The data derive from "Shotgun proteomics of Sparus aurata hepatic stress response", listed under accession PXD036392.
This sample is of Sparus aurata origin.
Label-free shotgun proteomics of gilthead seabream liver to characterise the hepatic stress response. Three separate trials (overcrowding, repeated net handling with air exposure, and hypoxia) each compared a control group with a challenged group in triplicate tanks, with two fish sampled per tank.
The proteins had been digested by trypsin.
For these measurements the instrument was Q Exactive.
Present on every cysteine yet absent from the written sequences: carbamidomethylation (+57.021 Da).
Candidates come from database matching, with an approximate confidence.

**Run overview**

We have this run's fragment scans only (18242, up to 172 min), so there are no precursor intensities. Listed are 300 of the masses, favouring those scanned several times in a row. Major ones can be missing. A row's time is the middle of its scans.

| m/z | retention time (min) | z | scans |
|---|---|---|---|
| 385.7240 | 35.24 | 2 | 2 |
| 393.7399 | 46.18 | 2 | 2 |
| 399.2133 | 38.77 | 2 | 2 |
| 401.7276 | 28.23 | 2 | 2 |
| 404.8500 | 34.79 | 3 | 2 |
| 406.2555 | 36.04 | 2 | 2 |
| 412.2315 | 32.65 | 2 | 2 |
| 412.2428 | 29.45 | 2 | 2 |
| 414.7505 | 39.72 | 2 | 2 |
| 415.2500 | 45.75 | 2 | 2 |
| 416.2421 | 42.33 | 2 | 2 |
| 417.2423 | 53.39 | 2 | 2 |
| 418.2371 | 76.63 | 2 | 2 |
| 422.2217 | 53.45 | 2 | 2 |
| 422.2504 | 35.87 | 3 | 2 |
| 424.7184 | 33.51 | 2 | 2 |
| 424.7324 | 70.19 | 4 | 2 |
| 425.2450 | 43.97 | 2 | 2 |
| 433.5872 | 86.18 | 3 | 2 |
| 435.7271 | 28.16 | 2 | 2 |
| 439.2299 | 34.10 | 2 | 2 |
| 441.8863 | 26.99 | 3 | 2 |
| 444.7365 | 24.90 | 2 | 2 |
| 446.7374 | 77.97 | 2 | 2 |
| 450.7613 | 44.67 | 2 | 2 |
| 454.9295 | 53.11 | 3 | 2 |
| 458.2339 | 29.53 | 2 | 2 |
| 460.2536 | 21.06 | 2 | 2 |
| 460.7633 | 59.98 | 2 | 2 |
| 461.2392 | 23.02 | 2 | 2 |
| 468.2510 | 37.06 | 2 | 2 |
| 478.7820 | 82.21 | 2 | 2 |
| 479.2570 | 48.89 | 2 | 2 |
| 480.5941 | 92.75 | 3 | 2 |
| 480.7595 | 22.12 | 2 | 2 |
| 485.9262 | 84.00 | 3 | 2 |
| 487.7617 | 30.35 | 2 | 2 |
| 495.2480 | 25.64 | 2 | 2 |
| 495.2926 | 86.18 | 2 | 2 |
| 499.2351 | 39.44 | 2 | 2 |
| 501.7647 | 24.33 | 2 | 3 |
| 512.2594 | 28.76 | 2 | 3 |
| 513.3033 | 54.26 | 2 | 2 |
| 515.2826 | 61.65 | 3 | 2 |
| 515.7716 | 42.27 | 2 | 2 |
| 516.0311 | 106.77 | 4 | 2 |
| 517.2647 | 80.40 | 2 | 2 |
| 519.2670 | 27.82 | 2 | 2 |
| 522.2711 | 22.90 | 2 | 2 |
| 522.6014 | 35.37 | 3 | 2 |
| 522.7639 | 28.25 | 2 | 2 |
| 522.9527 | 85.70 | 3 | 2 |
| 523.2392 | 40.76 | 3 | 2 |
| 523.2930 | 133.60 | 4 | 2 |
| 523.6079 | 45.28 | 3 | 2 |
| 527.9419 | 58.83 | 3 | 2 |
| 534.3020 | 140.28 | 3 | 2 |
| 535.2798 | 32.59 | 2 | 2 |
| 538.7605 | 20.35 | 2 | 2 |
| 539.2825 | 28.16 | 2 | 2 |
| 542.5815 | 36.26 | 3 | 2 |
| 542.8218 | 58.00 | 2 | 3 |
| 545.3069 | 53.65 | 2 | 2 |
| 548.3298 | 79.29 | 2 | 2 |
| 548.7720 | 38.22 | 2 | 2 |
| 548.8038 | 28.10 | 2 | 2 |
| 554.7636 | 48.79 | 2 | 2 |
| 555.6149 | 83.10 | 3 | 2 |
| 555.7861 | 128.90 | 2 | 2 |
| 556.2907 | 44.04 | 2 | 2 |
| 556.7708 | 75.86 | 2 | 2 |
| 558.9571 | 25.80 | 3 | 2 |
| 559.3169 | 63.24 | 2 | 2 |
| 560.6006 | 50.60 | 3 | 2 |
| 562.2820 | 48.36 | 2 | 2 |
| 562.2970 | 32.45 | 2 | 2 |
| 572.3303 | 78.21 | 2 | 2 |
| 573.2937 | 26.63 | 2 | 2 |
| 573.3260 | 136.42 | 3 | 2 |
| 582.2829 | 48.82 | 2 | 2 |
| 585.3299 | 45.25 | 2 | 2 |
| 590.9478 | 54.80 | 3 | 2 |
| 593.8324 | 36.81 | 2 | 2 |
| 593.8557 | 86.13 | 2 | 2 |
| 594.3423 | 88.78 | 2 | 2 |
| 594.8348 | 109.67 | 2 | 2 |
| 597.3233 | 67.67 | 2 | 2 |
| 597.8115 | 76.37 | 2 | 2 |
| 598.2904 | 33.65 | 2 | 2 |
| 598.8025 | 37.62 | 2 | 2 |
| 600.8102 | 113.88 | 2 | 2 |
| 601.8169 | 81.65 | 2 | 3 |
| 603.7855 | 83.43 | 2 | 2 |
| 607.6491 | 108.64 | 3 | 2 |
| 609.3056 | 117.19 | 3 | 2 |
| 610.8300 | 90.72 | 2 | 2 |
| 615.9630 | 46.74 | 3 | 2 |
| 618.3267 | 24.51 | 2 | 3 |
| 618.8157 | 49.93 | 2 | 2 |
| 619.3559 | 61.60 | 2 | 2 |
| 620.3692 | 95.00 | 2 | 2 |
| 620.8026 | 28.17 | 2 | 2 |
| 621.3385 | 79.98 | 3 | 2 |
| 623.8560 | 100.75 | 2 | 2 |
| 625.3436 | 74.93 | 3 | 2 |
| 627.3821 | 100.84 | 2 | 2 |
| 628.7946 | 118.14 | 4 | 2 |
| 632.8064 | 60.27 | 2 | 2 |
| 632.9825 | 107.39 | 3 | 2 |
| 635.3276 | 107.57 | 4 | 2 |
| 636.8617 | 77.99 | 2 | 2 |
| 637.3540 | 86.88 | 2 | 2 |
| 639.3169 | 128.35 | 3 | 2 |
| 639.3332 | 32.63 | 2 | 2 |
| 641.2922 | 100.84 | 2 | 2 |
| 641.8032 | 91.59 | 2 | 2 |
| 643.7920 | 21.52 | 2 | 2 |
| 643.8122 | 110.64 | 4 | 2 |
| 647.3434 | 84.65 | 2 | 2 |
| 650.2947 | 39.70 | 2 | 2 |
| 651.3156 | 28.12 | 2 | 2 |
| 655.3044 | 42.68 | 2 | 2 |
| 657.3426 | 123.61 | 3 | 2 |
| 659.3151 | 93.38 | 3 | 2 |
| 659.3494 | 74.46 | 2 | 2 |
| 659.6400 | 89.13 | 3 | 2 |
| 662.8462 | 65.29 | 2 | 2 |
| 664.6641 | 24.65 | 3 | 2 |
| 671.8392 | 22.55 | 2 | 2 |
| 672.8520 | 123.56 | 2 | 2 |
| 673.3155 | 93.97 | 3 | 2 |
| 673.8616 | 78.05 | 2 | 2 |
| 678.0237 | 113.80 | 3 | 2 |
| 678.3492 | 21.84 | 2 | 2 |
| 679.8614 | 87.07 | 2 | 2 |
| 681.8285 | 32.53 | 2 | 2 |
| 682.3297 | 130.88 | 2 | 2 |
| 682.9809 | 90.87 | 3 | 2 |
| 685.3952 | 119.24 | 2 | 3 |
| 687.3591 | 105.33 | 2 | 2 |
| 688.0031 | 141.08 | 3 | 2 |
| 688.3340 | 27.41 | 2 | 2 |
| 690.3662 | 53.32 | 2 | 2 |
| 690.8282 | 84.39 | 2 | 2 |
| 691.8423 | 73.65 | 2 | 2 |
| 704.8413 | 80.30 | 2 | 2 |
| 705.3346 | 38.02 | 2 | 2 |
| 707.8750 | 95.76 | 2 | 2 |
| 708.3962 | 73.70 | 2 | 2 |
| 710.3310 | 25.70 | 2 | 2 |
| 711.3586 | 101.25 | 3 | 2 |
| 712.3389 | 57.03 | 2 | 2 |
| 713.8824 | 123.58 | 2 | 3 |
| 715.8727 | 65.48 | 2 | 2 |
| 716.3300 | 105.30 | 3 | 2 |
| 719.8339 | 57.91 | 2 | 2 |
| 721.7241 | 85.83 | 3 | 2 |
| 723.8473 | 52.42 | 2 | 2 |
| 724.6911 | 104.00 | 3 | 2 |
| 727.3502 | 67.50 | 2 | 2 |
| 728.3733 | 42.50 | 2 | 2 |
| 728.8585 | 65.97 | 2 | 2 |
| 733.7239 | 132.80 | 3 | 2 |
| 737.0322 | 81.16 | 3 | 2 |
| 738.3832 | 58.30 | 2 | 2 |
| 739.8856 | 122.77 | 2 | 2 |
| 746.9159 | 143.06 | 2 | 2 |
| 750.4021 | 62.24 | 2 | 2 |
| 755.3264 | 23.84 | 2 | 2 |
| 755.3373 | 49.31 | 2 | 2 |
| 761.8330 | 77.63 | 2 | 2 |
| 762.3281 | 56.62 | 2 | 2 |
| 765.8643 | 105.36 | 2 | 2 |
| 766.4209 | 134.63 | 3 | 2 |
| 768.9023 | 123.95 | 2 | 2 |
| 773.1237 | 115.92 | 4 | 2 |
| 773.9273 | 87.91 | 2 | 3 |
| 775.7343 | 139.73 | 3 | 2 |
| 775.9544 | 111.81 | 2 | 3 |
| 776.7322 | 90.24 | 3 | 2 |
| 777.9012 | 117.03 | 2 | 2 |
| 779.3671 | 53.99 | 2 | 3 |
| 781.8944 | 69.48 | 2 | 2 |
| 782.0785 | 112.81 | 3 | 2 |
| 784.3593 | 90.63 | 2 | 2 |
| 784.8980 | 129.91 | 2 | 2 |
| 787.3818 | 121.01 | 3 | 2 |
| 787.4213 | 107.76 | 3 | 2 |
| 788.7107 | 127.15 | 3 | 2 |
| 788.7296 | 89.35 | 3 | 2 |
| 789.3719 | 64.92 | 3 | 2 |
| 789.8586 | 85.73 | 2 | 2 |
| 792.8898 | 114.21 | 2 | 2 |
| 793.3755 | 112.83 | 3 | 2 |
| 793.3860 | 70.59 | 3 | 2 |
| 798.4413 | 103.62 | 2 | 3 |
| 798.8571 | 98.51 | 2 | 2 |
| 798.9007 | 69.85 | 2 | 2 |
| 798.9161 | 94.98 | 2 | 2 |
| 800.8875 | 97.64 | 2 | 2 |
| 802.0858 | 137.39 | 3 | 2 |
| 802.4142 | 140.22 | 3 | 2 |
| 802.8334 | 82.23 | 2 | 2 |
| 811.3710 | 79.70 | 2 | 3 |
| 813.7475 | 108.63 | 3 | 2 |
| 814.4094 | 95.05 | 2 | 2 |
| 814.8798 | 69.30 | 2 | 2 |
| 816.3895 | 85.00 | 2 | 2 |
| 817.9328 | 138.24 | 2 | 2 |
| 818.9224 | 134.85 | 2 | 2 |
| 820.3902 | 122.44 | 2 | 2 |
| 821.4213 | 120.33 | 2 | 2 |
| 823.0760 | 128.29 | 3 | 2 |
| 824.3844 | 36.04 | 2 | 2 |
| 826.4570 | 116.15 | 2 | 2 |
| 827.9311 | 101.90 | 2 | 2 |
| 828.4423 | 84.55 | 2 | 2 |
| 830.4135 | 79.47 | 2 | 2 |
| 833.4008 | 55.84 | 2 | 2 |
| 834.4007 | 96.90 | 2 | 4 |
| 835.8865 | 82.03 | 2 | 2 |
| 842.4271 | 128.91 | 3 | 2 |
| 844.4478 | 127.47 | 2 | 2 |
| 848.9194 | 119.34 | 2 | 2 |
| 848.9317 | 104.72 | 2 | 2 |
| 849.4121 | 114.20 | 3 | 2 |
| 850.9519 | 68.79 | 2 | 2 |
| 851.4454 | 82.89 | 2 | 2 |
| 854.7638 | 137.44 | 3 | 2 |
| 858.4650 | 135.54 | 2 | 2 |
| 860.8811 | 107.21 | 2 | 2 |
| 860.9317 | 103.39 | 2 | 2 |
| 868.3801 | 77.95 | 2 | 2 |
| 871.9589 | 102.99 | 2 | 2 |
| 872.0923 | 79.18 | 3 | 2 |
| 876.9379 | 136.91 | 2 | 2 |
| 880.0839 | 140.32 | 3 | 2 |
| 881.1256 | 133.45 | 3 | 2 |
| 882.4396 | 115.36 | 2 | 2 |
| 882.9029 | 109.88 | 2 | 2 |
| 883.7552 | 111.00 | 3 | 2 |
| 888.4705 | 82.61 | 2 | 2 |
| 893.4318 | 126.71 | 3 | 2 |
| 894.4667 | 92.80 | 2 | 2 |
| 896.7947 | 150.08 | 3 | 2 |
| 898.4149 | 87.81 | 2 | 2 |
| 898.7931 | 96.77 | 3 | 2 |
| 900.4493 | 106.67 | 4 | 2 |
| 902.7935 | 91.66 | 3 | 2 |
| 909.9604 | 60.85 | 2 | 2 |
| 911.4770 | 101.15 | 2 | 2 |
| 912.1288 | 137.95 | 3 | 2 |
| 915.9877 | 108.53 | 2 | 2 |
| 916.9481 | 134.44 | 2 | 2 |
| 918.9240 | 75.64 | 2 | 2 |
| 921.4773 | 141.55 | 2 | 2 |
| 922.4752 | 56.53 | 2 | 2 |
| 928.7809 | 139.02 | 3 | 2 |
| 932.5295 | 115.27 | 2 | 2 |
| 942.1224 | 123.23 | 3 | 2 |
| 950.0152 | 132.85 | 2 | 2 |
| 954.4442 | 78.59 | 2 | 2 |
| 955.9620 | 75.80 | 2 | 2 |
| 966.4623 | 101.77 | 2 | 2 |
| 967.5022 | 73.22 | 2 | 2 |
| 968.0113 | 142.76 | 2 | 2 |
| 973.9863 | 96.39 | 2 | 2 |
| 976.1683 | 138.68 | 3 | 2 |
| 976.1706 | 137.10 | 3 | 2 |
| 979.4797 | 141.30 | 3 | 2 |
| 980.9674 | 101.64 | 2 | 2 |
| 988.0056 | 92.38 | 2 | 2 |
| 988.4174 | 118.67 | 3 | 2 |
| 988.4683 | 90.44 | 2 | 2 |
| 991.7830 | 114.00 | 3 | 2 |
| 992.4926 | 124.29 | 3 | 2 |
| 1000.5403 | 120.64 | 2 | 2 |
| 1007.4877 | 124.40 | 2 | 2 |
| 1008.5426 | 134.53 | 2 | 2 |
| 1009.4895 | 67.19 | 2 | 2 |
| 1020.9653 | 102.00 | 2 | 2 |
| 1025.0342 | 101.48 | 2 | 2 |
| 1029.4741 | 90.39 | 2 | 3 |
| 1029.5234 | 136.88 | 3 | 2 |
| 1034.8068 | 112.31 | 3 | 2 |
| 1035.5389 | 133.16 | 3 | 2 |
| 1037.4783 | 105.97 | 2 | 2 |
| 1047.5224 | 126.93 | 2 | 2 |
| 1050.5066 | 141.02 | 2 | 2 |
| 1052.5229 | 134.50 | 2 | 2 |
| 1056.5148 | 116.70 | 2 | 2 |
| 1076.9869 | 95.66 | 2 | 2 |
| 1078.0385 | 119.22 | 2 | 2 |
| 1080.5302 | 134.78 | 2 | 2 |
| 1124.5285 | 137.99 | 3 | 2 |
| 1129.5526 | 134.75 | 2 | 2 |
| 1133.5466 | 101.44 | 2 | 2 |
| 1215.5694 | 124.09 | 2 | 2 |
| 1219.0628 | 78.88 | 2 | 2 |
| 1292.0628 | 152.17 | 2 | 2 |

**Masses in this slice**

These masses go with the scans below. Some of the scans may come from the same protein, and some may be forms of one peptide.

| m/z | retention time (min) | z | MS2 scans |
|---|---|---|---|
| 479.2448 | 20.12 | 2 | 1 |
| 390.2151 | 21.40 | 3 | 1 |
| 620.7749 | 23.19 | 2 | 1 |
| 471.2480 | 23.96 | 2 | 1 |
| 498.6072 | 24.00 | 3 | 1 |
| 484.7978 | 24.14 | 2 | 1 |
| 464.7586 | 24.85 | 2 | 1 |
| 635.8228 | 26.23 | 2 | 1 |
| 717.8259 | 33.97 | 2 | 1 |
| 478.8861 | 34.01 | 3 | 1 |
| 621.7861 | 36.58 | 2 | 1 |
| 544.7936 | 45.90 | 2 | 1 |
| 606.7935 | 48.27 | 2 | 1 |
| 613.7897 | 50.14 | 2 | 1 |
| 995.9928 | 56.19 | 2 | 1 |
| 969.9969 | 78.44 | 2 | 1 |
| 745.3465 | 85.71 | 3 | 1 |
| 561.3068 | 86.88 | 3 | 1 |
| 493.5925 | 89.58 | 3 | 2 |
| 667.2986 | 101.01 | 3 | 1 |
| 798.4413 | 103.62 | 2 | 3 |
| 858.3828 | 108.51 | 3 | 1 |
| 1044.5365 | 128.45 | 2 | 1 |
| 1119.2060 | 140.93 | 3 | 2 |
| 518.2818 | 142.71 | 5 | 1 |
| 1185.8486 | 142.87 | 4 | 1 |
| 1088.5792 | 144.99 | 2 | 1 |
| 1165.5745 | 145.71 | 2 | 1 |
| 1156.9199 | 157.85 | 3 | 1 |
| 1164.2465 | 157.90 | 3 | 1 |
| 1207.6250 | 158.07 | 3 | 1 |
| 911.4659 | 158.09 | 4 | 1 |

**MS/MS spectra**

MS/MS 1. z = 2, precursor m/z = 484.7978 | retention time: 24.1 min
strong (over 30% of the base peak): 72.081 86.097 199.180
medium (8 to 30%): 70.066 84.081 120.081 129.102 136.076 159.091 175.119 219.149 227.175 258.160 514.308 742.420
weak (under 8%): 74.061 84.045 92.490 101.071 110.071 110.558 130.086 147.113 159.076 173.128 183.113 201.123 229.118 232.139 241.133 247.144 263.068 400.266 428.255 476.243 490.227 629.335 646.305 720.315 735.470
Top hit: ILIDNPKR
Chance of being right: 95%
Next best: none in contention
Peak labels: 70.066 -> Imm-P | 84.081 -> Imm-K-17 | 86.097 -> Imm-L/I | 175.119 -> y1 | 199.180 -> a2 | 201.123 -> int ID-28 | 227.175 -> b2 | 229.118 -> int ID | 400.266 -> y3 | 428.255 -> y7^2 | 514.308 -> y4 | 629.335 -> y5 | 742.420 -> y6

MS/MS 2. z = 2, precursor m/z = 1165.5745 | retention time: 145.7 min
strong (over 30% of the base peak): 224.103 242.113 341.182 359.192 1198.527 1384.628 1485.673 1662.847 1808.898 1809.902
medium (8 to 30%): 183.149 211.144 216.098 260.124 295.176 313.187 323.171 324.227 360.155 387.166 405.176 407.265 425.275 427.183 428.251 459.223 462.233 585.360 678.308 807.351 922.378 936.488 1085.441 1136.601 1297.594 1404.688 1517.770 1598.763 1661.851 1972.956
Top hit: GTTVYPLLTSVLYDESEWEK
Chance of being right: 99%
Next best: none in contention
Peak labels: 183.149 -> int PL-28 | 211.144 -> int PL | 242.113 -> b3-18 | 260.124 -> b3 | 324.227 -> int PLL | 341.182 -> b4-18 | 359.192 -> b4 | 425.275 -> int PLLT | 462.233 -> y3 | 678.308 -> y5 | 807.351 -> y6 | 922.378 -> y7 | 1085.441 -> y8 | 1198.527 -> y9 | 1297.594 -> y10 | 1384.628 -> y11 | 1485.673 -> y12 | 1598.763 -> y13 | 1808.898 -> y15 | 1809.902 -> y15 M+1

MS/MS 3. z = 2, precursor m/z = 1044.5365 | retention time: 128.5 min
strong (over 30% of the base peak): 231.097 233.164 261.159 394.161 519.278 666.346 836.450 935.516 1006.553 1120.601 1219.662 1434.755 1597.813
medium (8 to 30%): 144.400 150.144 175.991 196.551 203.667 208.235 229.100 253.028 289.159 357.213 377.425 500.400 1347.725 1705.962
Top hit: FITEYSQVNAVGLFGSEVK
Chance of being right: 99%
Next best: none in contention
Peak labels: 231.097 -> int TE | 233.164 -> a2 | 261.159 -> b2 | 357.213 -> y3-18 | 394.161 -> int TEY | 519.278 -> y5 | 666.346 -> y6 | 836.450 -> y8 | 935.516 -> y9 | 1006.553 -> y10 | 1120.601 -> y11 | 1219.662 -> y12 | 1347.725 -> y13 | 1434.755 -> y14 | 1597.813 -> y15

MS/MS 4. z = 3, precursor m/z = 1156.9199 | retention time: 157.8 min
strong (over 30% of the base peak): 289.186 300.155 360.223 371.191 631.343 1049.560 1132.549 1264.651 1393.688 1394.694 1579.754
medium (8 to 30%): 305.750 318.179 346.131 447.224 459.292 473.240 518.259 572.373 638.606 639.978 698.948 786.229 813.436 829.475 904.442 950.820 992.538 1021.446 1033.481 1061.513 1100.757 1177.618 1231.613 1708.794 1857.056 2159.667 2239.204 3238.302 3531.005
Top hit: AVEAFIDSAEVVVIGFLEGEESQGYQELVAAAK
Chance of being right: 99%
Next best: none in contention
Peak labels: 289.186 -> y3 | 300.155 -> b3 | 318.179 -> int IGF | 360.223 -> y4 | 371.191 -> b4 | 447.224 -> int VEAF | 459.292 -> y5 | 518.259 -> b5 | 572.373 -> y6 | 631.343 -> b6 | 829.475 -> y8 | 904.442 -> b9 | 992.538 -> y9 | 1033.481 -> b10 | 1049.560 -> y10 | 1061.513 -> y20-17^2 | 1132.549 -> b11 | 1177.618 -> y11 | 1231.613 -> b12 | 1264.651 -> y12 | 1393.688 -> y13 | 1394.694 -> y13 M+1 | 1579.754 -> y15 | 1708.794 -> y16

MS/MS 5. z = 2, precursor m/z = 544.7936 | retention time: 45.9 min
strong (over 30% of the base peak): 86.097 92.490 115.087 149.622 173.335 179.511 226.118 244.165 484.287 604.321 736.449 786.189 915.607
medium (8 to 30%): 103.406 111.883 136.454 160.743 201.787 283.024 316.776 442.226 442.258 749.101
Top hit: no confident match

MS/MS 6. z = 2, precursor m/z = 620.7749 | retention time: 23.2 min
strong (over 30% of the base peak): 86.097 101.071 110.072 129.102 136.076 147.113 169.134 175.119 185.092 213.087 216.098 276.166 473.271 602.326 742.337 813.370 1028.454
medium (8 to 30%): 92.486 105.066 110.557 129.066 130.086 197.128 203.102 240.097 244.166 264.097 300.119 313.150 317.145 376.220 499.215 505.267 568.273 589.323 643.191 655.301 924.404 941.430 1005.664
Top hit: DPSQASSYETR
Chance of being right: 99%
Next best: none in contention
Peak labels: 101.071 -> Imm-Q | 136.076 -> Imm-Y | 175.119 -> y1 | 185.092 -> a2 | 213.087 -> b2 | 216.098 -> int SQ | 276.166 -> y2 | 300.119 -> b3 | 313.150 -> int PSQ | 499.215 -> b5 | 568.273 -> y4 | 655.301 -> y5 | 742.337 -> y6 | 813.370 -> y7 | 924.404 -> y8-17 | 941.430 -> y8 | 1028.454 -> y9

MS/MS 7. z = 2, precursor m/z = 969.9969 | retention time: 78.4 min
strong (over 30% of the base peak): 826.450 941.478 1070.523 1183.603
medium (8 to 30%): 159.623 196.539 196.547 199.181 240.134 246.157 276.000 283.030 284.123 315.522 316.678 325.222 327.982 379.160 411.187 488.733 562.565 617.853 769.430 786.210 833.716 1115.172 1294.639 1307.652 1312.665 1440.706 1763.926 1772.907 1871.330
Top hit: IGSLQEQLEN[Deamidated]GPNAQLAR
Chance of being right: 90%
Next best: none in contention
Peak labels: 240.134 -> b3-18 | 246.157 -> y2 | 769.430 -> y7 | 826.450 -> y8 | 941.478 -> y9 | 1070.523 -> y10 | 1183.603 -> y11 | 1294.639 -> y12-17 | 1440.706 -> y13

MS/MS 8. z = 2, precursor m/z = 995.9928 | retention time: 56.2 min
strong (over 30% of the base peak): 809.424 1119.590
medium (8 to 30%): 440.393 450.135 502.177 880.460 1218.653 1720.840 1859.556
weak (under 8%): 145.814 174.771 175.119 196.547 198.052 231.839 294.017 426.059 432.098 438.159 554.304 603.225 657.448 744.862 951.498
Top hit: GITPSDSDVPAAAPASPQPGR
Chance of being right: 90%
Next best: none in contention
Peak labels: 175.119 -> y1 | 502.177 -> int PSDSD | 554.304 -> y5 | 809.424 -> y8 | 880.460 -> y9 | 951.498 -> y10 | 1119.590 -> y12 | 1218.653 -> y13

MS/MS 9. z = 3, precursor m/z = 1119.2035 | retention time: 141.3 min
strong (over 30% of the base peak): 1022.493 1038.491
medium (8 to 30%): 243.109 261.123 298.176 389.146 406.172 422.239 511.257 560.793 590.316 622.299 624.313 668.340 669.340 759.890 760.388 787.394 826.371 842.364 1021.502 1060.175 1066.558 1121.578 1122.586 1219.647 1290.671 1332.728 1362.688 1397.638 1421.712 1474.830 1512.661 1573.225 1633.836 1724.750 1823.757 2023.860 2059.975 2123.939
Top hit: LPPGGLSFIDHVVGNQPDDEM[Oxidation]VPVSDWYQK
Chance of being right: 90%
Next best: none in contention
Peak labels: 389.146 -> int SDW | 422.239 -> b5 | 624.313 -> y4 | 826.371 -> y6 | 1022.493 -> y8 | 1332.728 -> b13 | 1397.638 -> y11 | 1512.661 -> y12 | 1573.225 -> y28^2 | 1724.750 -> y14 | 2023.860 -> y17

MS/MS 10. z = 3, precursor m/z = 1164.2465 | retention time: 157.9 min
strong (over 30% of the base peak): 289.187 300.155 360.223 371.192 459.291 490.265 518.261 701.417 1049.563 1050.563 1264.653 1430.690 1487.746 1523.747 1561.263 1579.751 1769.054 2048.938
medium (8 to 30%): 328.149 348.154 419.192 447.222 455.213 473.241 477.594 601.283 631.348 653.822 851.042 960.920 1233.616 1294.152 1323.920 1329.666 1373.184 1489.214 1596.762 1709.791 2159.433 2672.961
Top hit: AVEAFIDSAEVVVIGFLEGEESQGYQELVAAAK plus a sodium ion in place of a proton (+21.982 Da), site not determined
Chance of being right: 40%
Next best: none in contention
Peak labels: 289.187 -> y3 | 300.155 -> b3 | 348.154 -> int EAF | 360.223 -> y4 | 371.192 -> b4 | 447.222 -> int VEAF | 459.291 -> y5 | 490.265 -> a5 | 518.261 -> b5 | 631.348 -> b6 | 701.417 -> y7 | 1049.563 -> y10 | 1264.653 -> y12 | 1294.152 -> y24^2 | 1329.666 -> y25^2 | 1373.184 -> y26^2 | 1430.690 -> y27^2 | 1579.751 -> y15

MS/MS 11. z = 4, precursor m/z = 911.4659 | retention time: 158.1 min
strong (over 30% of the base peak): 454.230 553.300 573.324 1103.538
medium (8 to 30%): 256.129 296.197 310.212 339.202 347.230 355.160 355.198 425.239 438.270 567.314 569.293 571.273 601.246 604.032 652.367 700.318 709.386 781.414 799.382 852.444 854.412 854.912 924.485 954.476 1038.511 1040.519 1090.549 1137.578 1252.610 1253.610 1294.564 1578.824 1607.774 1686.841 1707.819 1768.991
Top hit: VDPAAVVEAAAEEVLVTATVPLVDASPGNFDPEVTK with a sodium ion in place of a proton (+21.982 Da) (unlocalised)
Chance of being right: 40%
Next best: none in contention
Peak labels: 256.129 -> int ASP | 310.212 -> int VPL | 339.202 -> int PAAV | 347.230 -> y3 | 355.160 -> int DPAA | 438.270 -> int PAAVV | 454.230 -> b5 | 553.300 -> b6 | 567.314 -> int PAAVVE | 573.324 -> y5 | 652.367 -> b7 | 781.414 -> b8 | 852.444 -> b9 | 854.412 -> y16^2 | 854.912 -> y16^2 M+1 | 954.476 -> y18^2 | 1040.519 -> y20^2 | 1103.538 -> y10 | 1137.578 -> y22-18^2 | 1252.610 -> b13 | 1707.819 -> y16

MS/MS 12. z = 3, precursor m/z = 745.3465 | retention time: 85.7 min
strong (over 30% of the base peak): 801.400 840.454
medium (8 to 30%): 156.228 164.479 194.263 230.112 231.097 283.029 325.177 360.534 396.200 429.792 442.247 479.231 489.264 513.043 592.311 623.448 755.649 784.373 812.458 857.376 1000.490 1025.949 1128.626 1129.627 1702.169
Top hit: LDHNTEFFTEAQPFNGRPN
Chance of being right: 60%
Next best: none in contention
Peak labels: 230.112 -> y2 | 784.373 -> y7-17 | 801.400 -> y7 | 857.376 -> b7 | 1000.490 -> y9

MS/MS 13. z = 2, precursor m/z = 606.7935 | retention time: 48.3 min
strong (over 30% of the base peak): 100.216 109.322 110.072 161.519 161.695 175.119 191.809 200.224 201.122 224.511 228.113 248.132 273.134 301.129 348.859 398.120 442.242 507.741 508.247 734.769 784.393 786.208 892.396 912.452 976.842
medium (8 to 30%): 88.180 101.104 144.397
Top hit: YHQLYAFDR
Chance of being right: 98%
Next best: none in contention
Peak labels: 110.072 -> Imm-H | 175.119 -> y1 | 273.134 -> a2 | 301.129 -> b2 | 508.247 -> y4 | 784.393 -> y6 | 912.452 -> y7

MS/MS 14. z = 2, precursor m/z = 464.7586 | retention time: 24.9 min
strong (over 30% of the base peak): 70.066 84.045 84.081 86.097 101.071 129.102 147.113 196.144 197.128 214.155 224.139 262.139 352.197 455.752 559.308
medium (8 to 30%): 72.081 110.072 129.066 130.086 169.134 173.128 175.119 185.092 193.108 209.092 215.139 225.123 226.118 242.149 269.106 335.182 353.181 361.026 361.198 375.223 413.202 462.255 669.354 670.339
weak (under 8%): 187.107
Top hit: QIQPSIDK
Chance of being right: 99%
Next best: none in contention
Peak labels: 70.066 -> Imm-P | 84.045 -> Imm-Q-17 | 84.081 -> Imm-K-17 | 86.097 -> Imm-L/I | 101.071 -> a1 | 129.102 -> y1-18 | 130.086 -> y1-17 | 147.113 -> y1 | 185.092 -> int PS | 214.155 -> a2 | 224.139 -> b2-18 | 225.123 -> b2-17 | 226.118 -> int QP | 242.149 -> b2 | 262.139 -> y2 | 335.182 -> y6-18^2 | 352.197 -> b3-18 | 353.181 -> b3-17 | 375.223 -> y3 | 413.202 -> int PSID | 455.752 -> prec-18^2 | 462.255 -> y4 | 559.308 -> y5 | 669.354 -> y6-18 | 670.339 -> y6-17

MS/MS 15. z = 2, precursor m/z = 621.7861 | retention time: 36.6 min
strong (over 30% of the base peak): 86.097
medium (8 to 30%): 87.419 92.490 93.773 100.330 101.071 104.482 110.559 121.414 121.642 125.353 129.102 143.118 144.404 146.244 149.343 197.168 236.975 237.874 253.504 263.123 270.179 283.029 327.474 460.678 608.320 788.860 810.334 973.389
Top hit: VGIYDAQSDM[Oxidation]K
Chance of being right: 60%
Next best: none in contention
Peak labels: 86.097 -> Imm-L/I | 101.071 -> Imm-Q | 129.102 -> a2 | 270.179 -> b3 | 810.334 -> y7 | 973.389 -> y8

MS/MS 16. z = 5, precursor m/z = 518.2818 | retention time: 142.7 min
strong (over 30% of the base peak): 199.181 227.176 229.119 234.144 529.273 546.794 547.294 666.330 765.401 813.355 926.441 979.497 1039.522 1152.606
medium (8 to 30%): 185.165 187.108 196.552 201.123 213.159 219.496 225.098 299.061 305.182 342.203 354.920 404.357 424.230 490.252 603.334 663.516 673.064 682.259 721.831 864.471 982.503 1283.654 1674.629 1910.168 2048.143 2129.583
Top hit: LLIDTAHSMGIMVLLDVVHSHASK
Chance of being right: 99%
Next best: none in contention
Peak labels: 185.165 -> int VL-28 | 199.181 -> a2 | 201.123 -> int ID-28 | 213.159 -> int VL | 225.098 -> int HS | 227.176 -> b2 | 229.119 -> int ID | 234.144 -> y2 | 305.182 -> y3 | 342.203 -> int LID | 424.230 -> y4-18 | 490.252 -> y9^2 | 529.273 -> y5 | 546.794 -> y10^2 | 547.294 -> y10^2 M+1 | 603.334 -> y11^2 | 666.330 -> y6 | 765.401 -> y7 | 864.471 -> y8 | 979.497 -> y9 | 982.503 -> b9 | 1039.522 -> b10 | 1152.606 -> b11 | 1283.654 -> b12

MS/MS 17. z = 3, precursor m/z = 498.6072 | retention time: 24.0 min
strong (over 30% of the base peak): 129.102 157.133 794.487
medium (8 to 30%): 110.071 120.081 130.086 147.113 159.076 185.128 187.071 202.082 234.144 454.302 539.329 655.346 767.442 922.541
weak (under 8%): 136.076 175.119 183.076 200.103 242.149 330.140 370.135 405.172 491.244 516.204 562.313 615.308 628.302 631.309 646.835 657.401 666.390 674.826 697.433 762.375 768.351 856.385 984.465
Top hit: ALGESNQPSRPPLK
Chance of being right: 99%
Next best: none in contention
Peak labels: 129.102 -> y1-18 | 130.086 -> y1-17 | 147.113 -> y1 | 157.133 -> a2 | 159.076 -> int GE-28 | 185.128 -> b2 | 187.071 -> int GE | 202.082 -> int SN | 242.149 -> b3 | 330.140 -> int SNQ | 454.302 -> y4 | 562.313 -> y10^2 | 646.835 -> y12-17^2 | 655.346 -> y12^2 | 697.433 -> y6 | 794.487 -> y7 | 922.541 -> y8

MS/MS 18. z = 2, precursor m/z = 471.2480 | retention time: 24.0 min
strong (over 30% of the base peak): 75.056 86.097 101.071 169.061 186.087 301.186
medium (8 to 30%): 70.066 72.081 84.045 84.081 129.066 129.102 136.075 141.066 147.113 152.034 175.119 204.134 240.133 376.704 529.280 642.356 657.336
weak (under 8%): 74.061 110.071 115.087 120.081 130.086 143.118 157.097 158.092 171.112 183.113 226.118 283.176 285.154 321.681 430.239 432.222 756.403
Top hit: GQVGAPMPGK
Chance of being right: 99%
Next best: none in contention
Peak labels: 70.066 -> Imm-P | 72.081 -> Imm-V | 84.045 -> Imm-Q-17 | 84.081 -> Imm-K-17 | 101.071 -> Imm-Q | 129.066 -> int GA | 129.102 -> y1-18 | 130.086 -> y1-17 | 147.113 -> y1 | 157.097 -> int VG | 158.092 -> a2 | 169.061 -> b2-17 | 186.087 -> b2 | 204.134 -> y2 | 226.118 -> int GAP | 283.176 -> y3-18 | 285.154 -> b3 | 301.186 -> y3 | 432.222 -> y4 | 529.280 -> y5 | 657.336 -> y7 | 756.403 -> y8

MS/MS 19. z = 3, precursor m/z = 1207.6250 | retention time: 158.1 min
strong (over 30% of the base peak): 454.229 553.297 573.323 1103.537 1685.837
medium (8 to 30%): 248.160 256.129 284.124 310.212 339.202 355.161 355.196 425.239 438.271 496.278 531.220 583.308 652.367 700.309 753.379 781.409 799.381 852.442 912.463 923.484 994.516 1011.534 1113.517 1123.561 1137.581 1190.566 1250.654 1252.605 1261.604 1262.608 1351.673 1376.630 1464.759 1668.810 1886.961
Top hit: VDPAAVVEAAAEEVLVTATVPLVDASPGNFDPEVTK
Chance of being right: 99%
Next best: none in contention
Peak labels: 248.160 -> y2 | 256.129 -> int ASP | 284.124 -> int DPA | 310.212 -> int VPL | 339.202 -> int PAAV | 355.161 -> int DPAA | 425.239 -> int PLVD | 438.271 -> int PAAVV | 454.229 -> b5 | 496.278 -> int PLVDA | 531.220 -> int PGNFD | 553.297 -> b6 | 573.323 -> y5 | 583.308 -> int PLVDAS | 652.367 -> b7 | 781.409 -> b8 | 852.442 -> b9 | 923.484 -> b10 | 994.516 -> b11 | 1103.537 -> y10 | 1123.561 -> b12 | 1190.566 -> y11 | 1252.605 -> b13 | 1261.604 -> y12 | 1262.608 -> y12 M+1 | 1351.673 -> b14 | 1376.630 -> y13 | 1464.759 -> b15 | 1668.810 -> y16-17 | 1685.837 -> y16

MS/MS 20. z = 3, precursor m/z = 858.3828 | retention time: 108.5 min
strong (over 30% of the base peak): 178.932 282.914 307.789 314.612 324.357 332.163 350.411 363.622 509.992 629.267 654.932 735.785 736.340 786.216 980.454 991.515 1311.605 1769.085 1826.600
Top hit: HTQDFTQTSTDPFSPFGSSSGWR
Chance of being right: 60%
Next best: none in contention
Peak labels: 332.163 -> int PFS | 629.267 -> b5 | 736.340 -> y7 | 980.454 -> y9 | 1311.605 -> y12

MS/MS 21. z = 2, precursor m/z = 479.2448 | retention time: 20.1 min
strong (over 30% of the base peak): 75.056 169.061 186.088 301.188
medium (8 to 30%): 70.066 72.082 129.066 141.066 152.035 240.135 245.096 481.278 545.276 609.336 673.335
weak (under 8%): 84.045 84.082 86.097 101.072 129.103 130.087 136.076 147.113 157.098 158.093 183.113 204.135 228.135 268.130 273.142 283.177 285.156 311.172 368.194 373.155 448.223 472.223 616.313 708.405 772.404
Against scan 18, the neutral mass is about 15.99 Da heavier. Recurring here: scan 18's b2, b3, y1, y2 and y3. Shifted by that mass: scan 18's y4 to 448.223, y5 to 545.276, y7 to 673.335, y8 to 772.404.
Top hit: GQVGAPM[Oxidation]PGK
Chance of being right: 99%
Next best: none in contention
Peak labels: 70.066 -> Imm-P | 72.082 -> Imm-V | 84.045 -> Imm-Q-17 | 84.082 -> Imm-K-17 | 101.072 -> Imm-Q | 129.066 -> int GA | 129.103 -> y1-18 | 130.087 -> y1-17 | 147.113 -> y1 | 157.098 -> int VG | 158.093 -> a2 | 169.061 -> b2-17 | 186.088 -> b2 | 204.135 -> y2 | 228.135 -> int QV | 245.096 -> int PM[Oxidation] | 268.130 -> b3-17 | 273.142 -> y5^2 | 283.177 -> y3-18 | 285.156 -> b3 | 301.188 -> y3 | 373.155 -> int GAPM[Oxidation] | 448.223 -> y4 | 481.278 -> y5-64 | 545.276 -> y5 | 609.336 -> y7-64 | 616.313 -> y6 | 673.335 -> y7 | 708.405 -> y8-64 | 772.404 -> y8

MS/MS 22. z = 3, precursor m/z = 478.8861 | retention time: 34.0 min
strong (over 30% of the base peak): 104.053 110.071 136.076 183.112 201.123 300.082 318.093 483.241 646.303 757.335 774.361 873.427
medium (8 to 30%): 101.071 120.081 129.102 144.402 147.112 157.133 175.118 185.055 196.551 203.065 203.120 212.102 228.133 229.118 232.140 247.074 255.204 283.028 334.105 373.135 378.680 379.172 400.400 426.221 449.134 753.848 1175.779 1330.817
Top hit: LDSDMVQYGGHGR
Chance of being right: 99%
Next best: none in contention
Peak labels: 101.071 -> Imm-Q | 104.053 -> Imm-M | 110.071 -> Imm-H | 136.076 -> Imm-Y | 175.118 -> y1 | 185.055 -> int DS-18 | 201.123 -> a2 | 203.065 -> int DS | 228.133 -> int VQ | 229.118 -> b2 | 232.140 -> y2 | 247.074 -> int DM | 300.082 -> int DSD-18 | 318.093 -> int DSD | 334.105 -> int SDM | 379.172 -> y7-17^2 | 426.221 -> y4 | 449.134 -> int DSDM | 483.241 -> y5 | 646.303 -> y6 | 757.335 -> y7-17 | 774.361 -> y7 | 873.427 -> y8

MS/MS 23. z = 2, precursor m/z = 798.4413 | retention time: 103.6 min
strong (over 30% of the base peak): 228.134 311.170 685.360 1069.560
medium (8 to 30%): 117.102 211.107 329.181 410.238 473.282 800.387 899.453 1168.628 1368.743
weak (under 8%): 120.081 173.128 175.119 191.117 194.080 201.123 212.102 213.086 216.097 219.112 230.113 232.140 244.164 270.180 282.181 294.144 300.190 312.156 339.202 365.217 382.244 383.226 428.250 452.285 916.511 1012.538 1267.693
Top hit: VQTVVGLVDPDQLGR
Chance of being right: 99%
Next best: none in contention
Peak labels: 173.128 -> int TV-28 | 175.119 -> y1 | 201.123 -> int TV | 211.107 -> b2-17 | 212.102 -> int QT-18 | 213.086 -> int DP | 228.134 -> b2 | 230.113 -> int QT | 232.140 -> y2 | 270.180 -> int VGL | 282.181 -> int TVV-18 | 300.190 -> int TVV | 311.170 -> b3-18 | 312.156 -> b3-17 | 329.181 -> b3 | 410.238 -> b4-18 | 428.250 -> b4 | 473.282 -> y4 | 685.360 -> y6 | 800.387 -> y7 | 899.453 -> y8 | 1012.538 -> y9 | 1069.560 -> y10 | 1168.628 -> y11 | 1267.693 -> y12 | 1368.743 -> y13

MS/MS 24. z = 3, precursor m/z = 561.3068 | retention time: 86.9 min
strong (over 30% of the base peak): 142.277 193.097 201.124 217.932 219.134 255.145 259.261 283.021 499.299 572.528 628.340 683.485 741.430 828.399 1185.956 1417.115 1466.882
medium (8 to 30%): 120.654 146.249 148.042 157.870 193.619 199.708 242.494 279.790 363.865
Top hit: AYAHITGGGLLENIPR
Chance of being right: 90%
Next best: none in contention
Peak labels: 255.145 -> y2-17 | 499.299 -> y4 | 628.340 -> y5 | 741.430 -> y6 | 828.399 -> b9

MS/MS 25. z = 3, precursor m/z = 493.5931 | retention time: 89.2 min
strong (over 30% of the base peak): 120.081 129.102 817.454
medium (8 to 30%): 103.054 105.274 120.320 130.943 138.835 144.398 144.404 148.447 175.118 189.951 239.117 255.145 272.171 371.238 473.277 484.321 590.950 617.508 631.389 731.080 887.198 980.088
Top hit: GVFDDKGEFIVPR
Chance of being right: 99%
Next best: none in contention
Peak labels: 120.081 -> Imm-F | 129.102 -> a2 | 175.118 -> y1 | 255.145 -> y2-17 | 272.171 -> y2 | 371.238 -> y3 | 473.277 -> y8^2 | 484.321 -> y4 | 631.389 -> y5 | 817.454 -> y7

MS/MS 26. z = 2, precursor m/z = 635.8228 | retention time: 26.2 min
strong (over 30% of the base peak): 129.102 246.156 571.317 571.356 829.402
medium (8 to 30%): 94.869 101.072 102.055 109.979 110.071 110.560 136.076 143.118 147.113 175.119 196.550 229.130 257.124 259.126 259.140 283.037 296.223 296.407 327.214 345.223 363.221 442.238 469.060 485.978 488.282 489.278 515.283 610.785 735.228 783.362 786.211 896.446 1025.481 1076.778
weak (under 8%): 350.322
Top hit: AVRDPEDLEAR
Chance of being right: 99%
Next best: none in contention
Peak labels: 102.055 -> Imm-E | 143.118 -> a2 | 175.119 -> y1 | 229.130 -> y2-17 | 246.156 -> y2 | 327.214 -> b3 | 442.238 -> b4 | 488.282 -> y4 | 783.362 -> b7 | 829.402 -> y7 | 896.446 -> b8 | 1025.481 -> b9

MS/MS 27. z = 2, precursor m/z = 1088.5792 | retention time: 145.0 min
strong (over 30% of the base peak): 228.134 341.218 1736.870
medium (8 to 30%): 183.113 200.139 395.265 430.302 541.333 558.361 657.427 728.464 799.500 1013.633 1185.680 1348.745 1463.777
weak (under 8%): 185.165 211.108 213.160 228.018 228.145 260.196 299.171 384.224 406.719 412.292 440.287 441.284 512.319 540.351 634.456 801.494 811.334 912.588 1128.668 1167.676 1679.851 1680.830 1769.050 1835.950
Top hit: LNLVGSEDYGDTLAAVQGLLK
Chance of being right: 99%
Next best: none in contention
Peak labels: 185.165 -> int LV-28 | 200.139 -> a2 | 211.108 -> b2-17 | 213.160 -> int LV | 228.134 -> b2 | 260.196 -> y2 | 299.171 -> int AVQ | 341.218 -> b3 | 384.224 -> int NLVG | 412.292 -> y4-18 | 430.302 -> y4 | 440.287 -> b4 | 541.333 -> y5-17 | 558.361 -> y5 | 657.427 -> y6 | 728.464 -> y7 | 799.500 -> y8 | 912.588 -> y9 | 1013.633 -> y10 | 1128.668 -> y11 | 1167.676 -> y12-18 | 1185.680 -> y12 | 1348.745 -> y13 | 1463.777 -> y14 | 1679.851 -> y16 | 1736.870 -> y17 | 1835.950 -> y18

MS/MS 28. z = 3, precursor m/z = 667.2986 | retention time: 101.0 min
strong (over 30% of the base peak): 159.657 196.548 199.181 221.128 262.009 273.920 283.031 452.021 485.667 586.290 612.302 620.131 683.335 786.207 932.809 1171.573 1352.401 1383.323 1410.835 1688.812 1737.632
Top hit: TFQECYGGNFLAHWNR
Chance of being right: 60%
Next best: none in contention
Peak labels: 221.128 -> a2 | 586.290 -> y10^2 | 612.302 -> y4 | 683.335 -> y5 | 1171.573 -> y10

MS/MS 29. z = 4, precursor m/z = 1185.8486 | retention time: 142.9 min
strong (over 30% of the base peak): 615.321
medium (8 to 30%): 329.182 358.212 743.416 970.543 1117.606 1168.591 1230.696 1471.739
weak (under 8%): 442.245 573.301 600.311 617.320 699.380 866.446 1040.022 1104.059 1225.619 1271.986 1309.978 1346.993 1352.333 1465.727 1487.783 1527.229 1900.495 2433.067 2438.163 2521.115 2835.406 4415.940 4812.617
Top hit: TNIPFLQNVLSNHQFLHSTVDTQFIDENQELFNLKPTQNR
Chance of being right: 90%
Next best: none in contention
Peak labels: 329.182 -> b3 | 358.212 -> int IPF | 573.301 -> b5 | 600.311 -> int PFLQN | 615.321 -> y5 | 699.380 -> int PFLQNV | 743.416 -> y6 | 970.543 -> y8 | 1117.606 -> y9 | 1230.696 -> y10 | 1352.333 -> y34^3 | 1487.783 -> y12

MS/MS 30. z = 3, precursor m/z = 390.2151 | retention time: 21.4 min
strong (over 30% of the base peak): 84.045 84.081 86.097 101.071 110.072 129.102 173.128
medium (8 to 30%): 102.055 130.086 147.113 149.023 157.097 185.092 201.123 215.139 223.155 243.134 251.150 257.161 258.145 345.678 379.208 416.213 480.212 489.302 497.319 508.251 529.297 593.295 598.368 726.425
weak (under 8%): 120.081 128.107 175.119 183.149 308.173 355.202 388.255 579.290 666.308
Top hit: HLGAEATTLQK
Chance of being right: 99%
Next best: none in contention
Peak labels: 84.045 -> Imm-E-18 | 84.081 -> Imm-K-17 | 86.097 -> Imm-L/I | 101.071 -> Imm-Q | 102.055 -> Imm-E | 110.072 -> Imm-H | 129.102 -> y1-18 | 130.086 -> y1-17 | 147.113 -> y1 | 223.155 -> a2 | 251.150 -> b2 | 257.161 -> y2-18 | 258.145 -> y2-17 | 308.173 -> b3 | 379.208 -> b4 | 388.255 -> y3 | 489.302 -> y4 | 508.251 -> b5 | 579.290 -> b6

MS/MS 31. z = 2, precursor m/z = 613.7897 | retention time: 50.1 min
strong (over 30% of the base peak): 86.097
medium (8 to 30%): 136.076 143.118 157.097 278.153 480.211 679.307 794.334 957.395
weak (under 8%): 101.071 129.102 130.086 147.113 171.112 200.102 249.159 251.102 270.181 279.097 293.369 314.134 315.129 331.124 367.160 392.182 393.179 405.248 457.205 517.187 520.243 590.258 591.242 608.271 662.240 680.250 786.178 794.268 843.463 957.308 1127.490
Top hit: VGIYDAQSDMK
Chance of being right: 99%
Next best: none in contention
Peak labels: 86.097 -> Imm-L/I | 101.071 -> Imm-Q | 129.102 -> a2 | 130.086 -> y1-17 | 136.076 -> Imm-Y | 143.118 -> int GI-28 | 147.113 -> y1 | 157.097 -> b2 | 171.112 -> int GI | 200.102 -> int AQ | 251.102 -> int YD-28 | 270.181 -> b3 | 278.153 -> y2 | 279.097 -> int YD | 315.129 -> int DAQ | 331.124 -> int QSD | 392.182 -> int IYD | 393.179 -> y3 | 480.211 -> y4 | 590.258 -> y5-18 | 591.242 -> y5-17 | 608.271 -> y5 | 679.307 -> y6 | 794.334 -> y7 | 957.395 -> y8

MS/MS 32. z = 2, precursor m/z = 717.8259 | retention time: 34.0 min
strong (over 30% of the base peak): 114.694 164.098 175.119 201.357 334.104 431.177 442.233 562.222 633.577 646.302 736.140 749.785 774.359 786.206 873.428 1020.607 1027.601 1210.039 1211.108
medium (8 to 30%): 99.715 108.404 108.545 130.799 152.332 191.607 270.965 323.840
The same neutral mass as scan 22, at another charge and at about the same time. Shared peaks include scan 22's y1, y6, y7 and y8.
Top hit: LDSDMVQYGGHGR
Chance of being right: 90%
Next best: none in contention
Peak labels: 175.119 -> y1 | 334.104 -> int SDM | 431.177 -> b4 | 562.222 -> b5 | 646.302 -> y6 | 774.359 -> y7 | 873.428 -> y8

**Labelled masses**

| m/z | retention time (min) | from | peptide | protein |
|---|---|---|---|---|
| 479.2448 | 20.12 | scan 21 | GQVGAPM[Oxidation]PGK | Pyruvate carboxylase (A0A671YZ76) |
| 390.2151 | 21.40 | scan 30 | HLGAEATTLQK | f9b |
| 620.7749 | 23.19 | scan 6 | DPSQASSYETR | PFAS |
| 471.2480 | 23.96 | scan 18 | GQVGAPMPGK | Pyruvate carboxylase (A0A671YZ76) |
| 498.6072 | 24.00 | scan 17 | ALGESNQPSRPPLK | TMEM214 |
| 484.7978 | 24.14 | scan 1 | ILIDNPKR | PTER |
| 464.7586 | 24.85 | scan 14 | QIQPSIDK | Ig-like domain-containing protein (A0A671USN8) |
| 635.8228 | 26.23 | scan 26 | AVRDPEDLEAR | ADHFE1 |
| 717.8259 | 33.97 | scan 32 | LDSDMVQYGGHGR | GBE1 |
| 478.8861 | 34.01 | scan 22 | LDSDMVQYGGHGR | GBE1 |
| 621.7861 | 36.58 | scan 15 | VGIYDAQSDM[Oxidation]K (uncertain) | erp27, if the peptide is right |
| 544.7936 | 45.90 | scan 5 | no label | - |
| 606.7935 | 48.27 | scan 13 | YHQLYAFDR | GBE1 |
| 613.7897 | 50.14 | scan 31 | VGIYDAQSDMK | erp27 |
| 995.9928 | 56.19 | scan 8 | GITPSDSDVPAAAPASPQPGR | DBNL |
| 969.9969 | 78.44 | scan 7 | IGSLQEQLEN[Deamidated]GPNAQLAR | Ribosome binding protein 1b (A0A671V3Q8) |
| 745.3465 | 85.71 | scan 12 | LDHNTEFFTEAQPFNGRPN (uncertain) | GBE1, if the peptide is right |
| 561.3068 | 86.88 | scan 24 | AYAHITGGGLLENIPR | GART |
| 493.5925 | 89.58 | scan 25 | GVFDDKGEFIVPR | PHYHD1 |
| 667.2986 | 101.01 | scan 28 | TFQECYGGNFLAHWNR (uncertain) | ECH, if the peptide is right |
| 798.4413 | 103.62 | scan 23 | VQTVVGLVDPDQLGR | PTER |
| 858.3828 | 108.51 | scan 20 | HTQDFTQTSTDPFSPFGSSSGWR (uncertain) | MCCC1, if the peptide is right |
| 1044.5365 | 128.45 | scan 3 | FITEYSQVNAVGLFGSEVK | erp27 |
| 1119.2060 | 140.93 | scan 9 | LPPGGLSFIDHVVGNQPDDEM[Oxidation]VPVSDWYQK | hpda |
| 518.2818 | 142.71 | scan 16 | LLIDTAHSMGIMVLLDVVHSHASK | GBE1 |
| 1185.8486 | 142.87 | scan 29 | TNIPFLQNVLSNHQFLHSTVDTQFIDENQELFNLKPTQNR | Pyruvate carboxylase (A0A671YZ76) |
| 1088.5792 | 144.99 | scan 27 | LNLVGSEDYGDTLAAVQGLLK | SPTAN1 |
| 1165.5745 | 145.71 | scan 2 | GTTVYPLLTSVLYDESEWEK | Uncharacterized protein (A0A671X3S2) |
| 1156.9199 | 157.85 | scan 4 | AVEAFIDSAEVVVIGFLEGEESQGYQELVAAAK | erp27 |
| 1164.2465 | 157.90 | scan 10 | AVEAFIDSAEVVVIGFLEGEESQGYQELVAAAK plus a sodium ion in place of a proton (+21.982 Da), site not determined (only a guess) | erp27, if the peptide is right |
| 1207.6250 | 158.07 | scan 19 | VDPAAVVEAAAEEVLVTATVPLVDASPGNFDPEVTK | Ribosome binding protein 1b (A0A671V3Q8) |
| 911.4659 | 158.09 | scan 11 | VDPAAVVEAAAEEVLVTATVPLVDASPGNFDPEVTK and a sodium ion in place of a proton (+21.982 Da), position not fixed by the fragments (only a guess) | Ribosome binding protein 1b (A0A671V3Q8), if the peptide is right |

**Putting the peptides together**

- Scans 1 and 23: 2 peptides of N-acetyltaurine hydrolase (PTER, A0A671VWX0). These scans cover residues 8-22 and 337-344 of its 349 residues.
- Scans 3, 4 and 31: 3 peptides of Endoplasmic reticulum resident protein 27 (erp27, A0A671YHN1). These scans cover residues 31-63, 126-144 and 205-215 of its 254 residues. Scans 10 and 15 may belong here too.
- Scans 7 and 19: 2 peptides of Ribosome binding protein 1b (LOC115581698, A0A671V3Q8). These scans cover residues 149-184 and 352-369 of its 762 residues. Scan 11 may belong here too.
- Scans 13, 16, 22 and 32: 3 peptides of 1,4-alpha-glucan branching enzyme (GBE1, A0A671V463). These scans cover residues 256-279, 562-570 and 635-647 of its 689 residues. Scan 12 may belong here too.
- Scans 18, 21 and 29: 2 peptides of Pyruvate carboxylase (PC, A0A671YZ76). These scans cover residues 464-503 and 1117-1126 of its 1186 residues.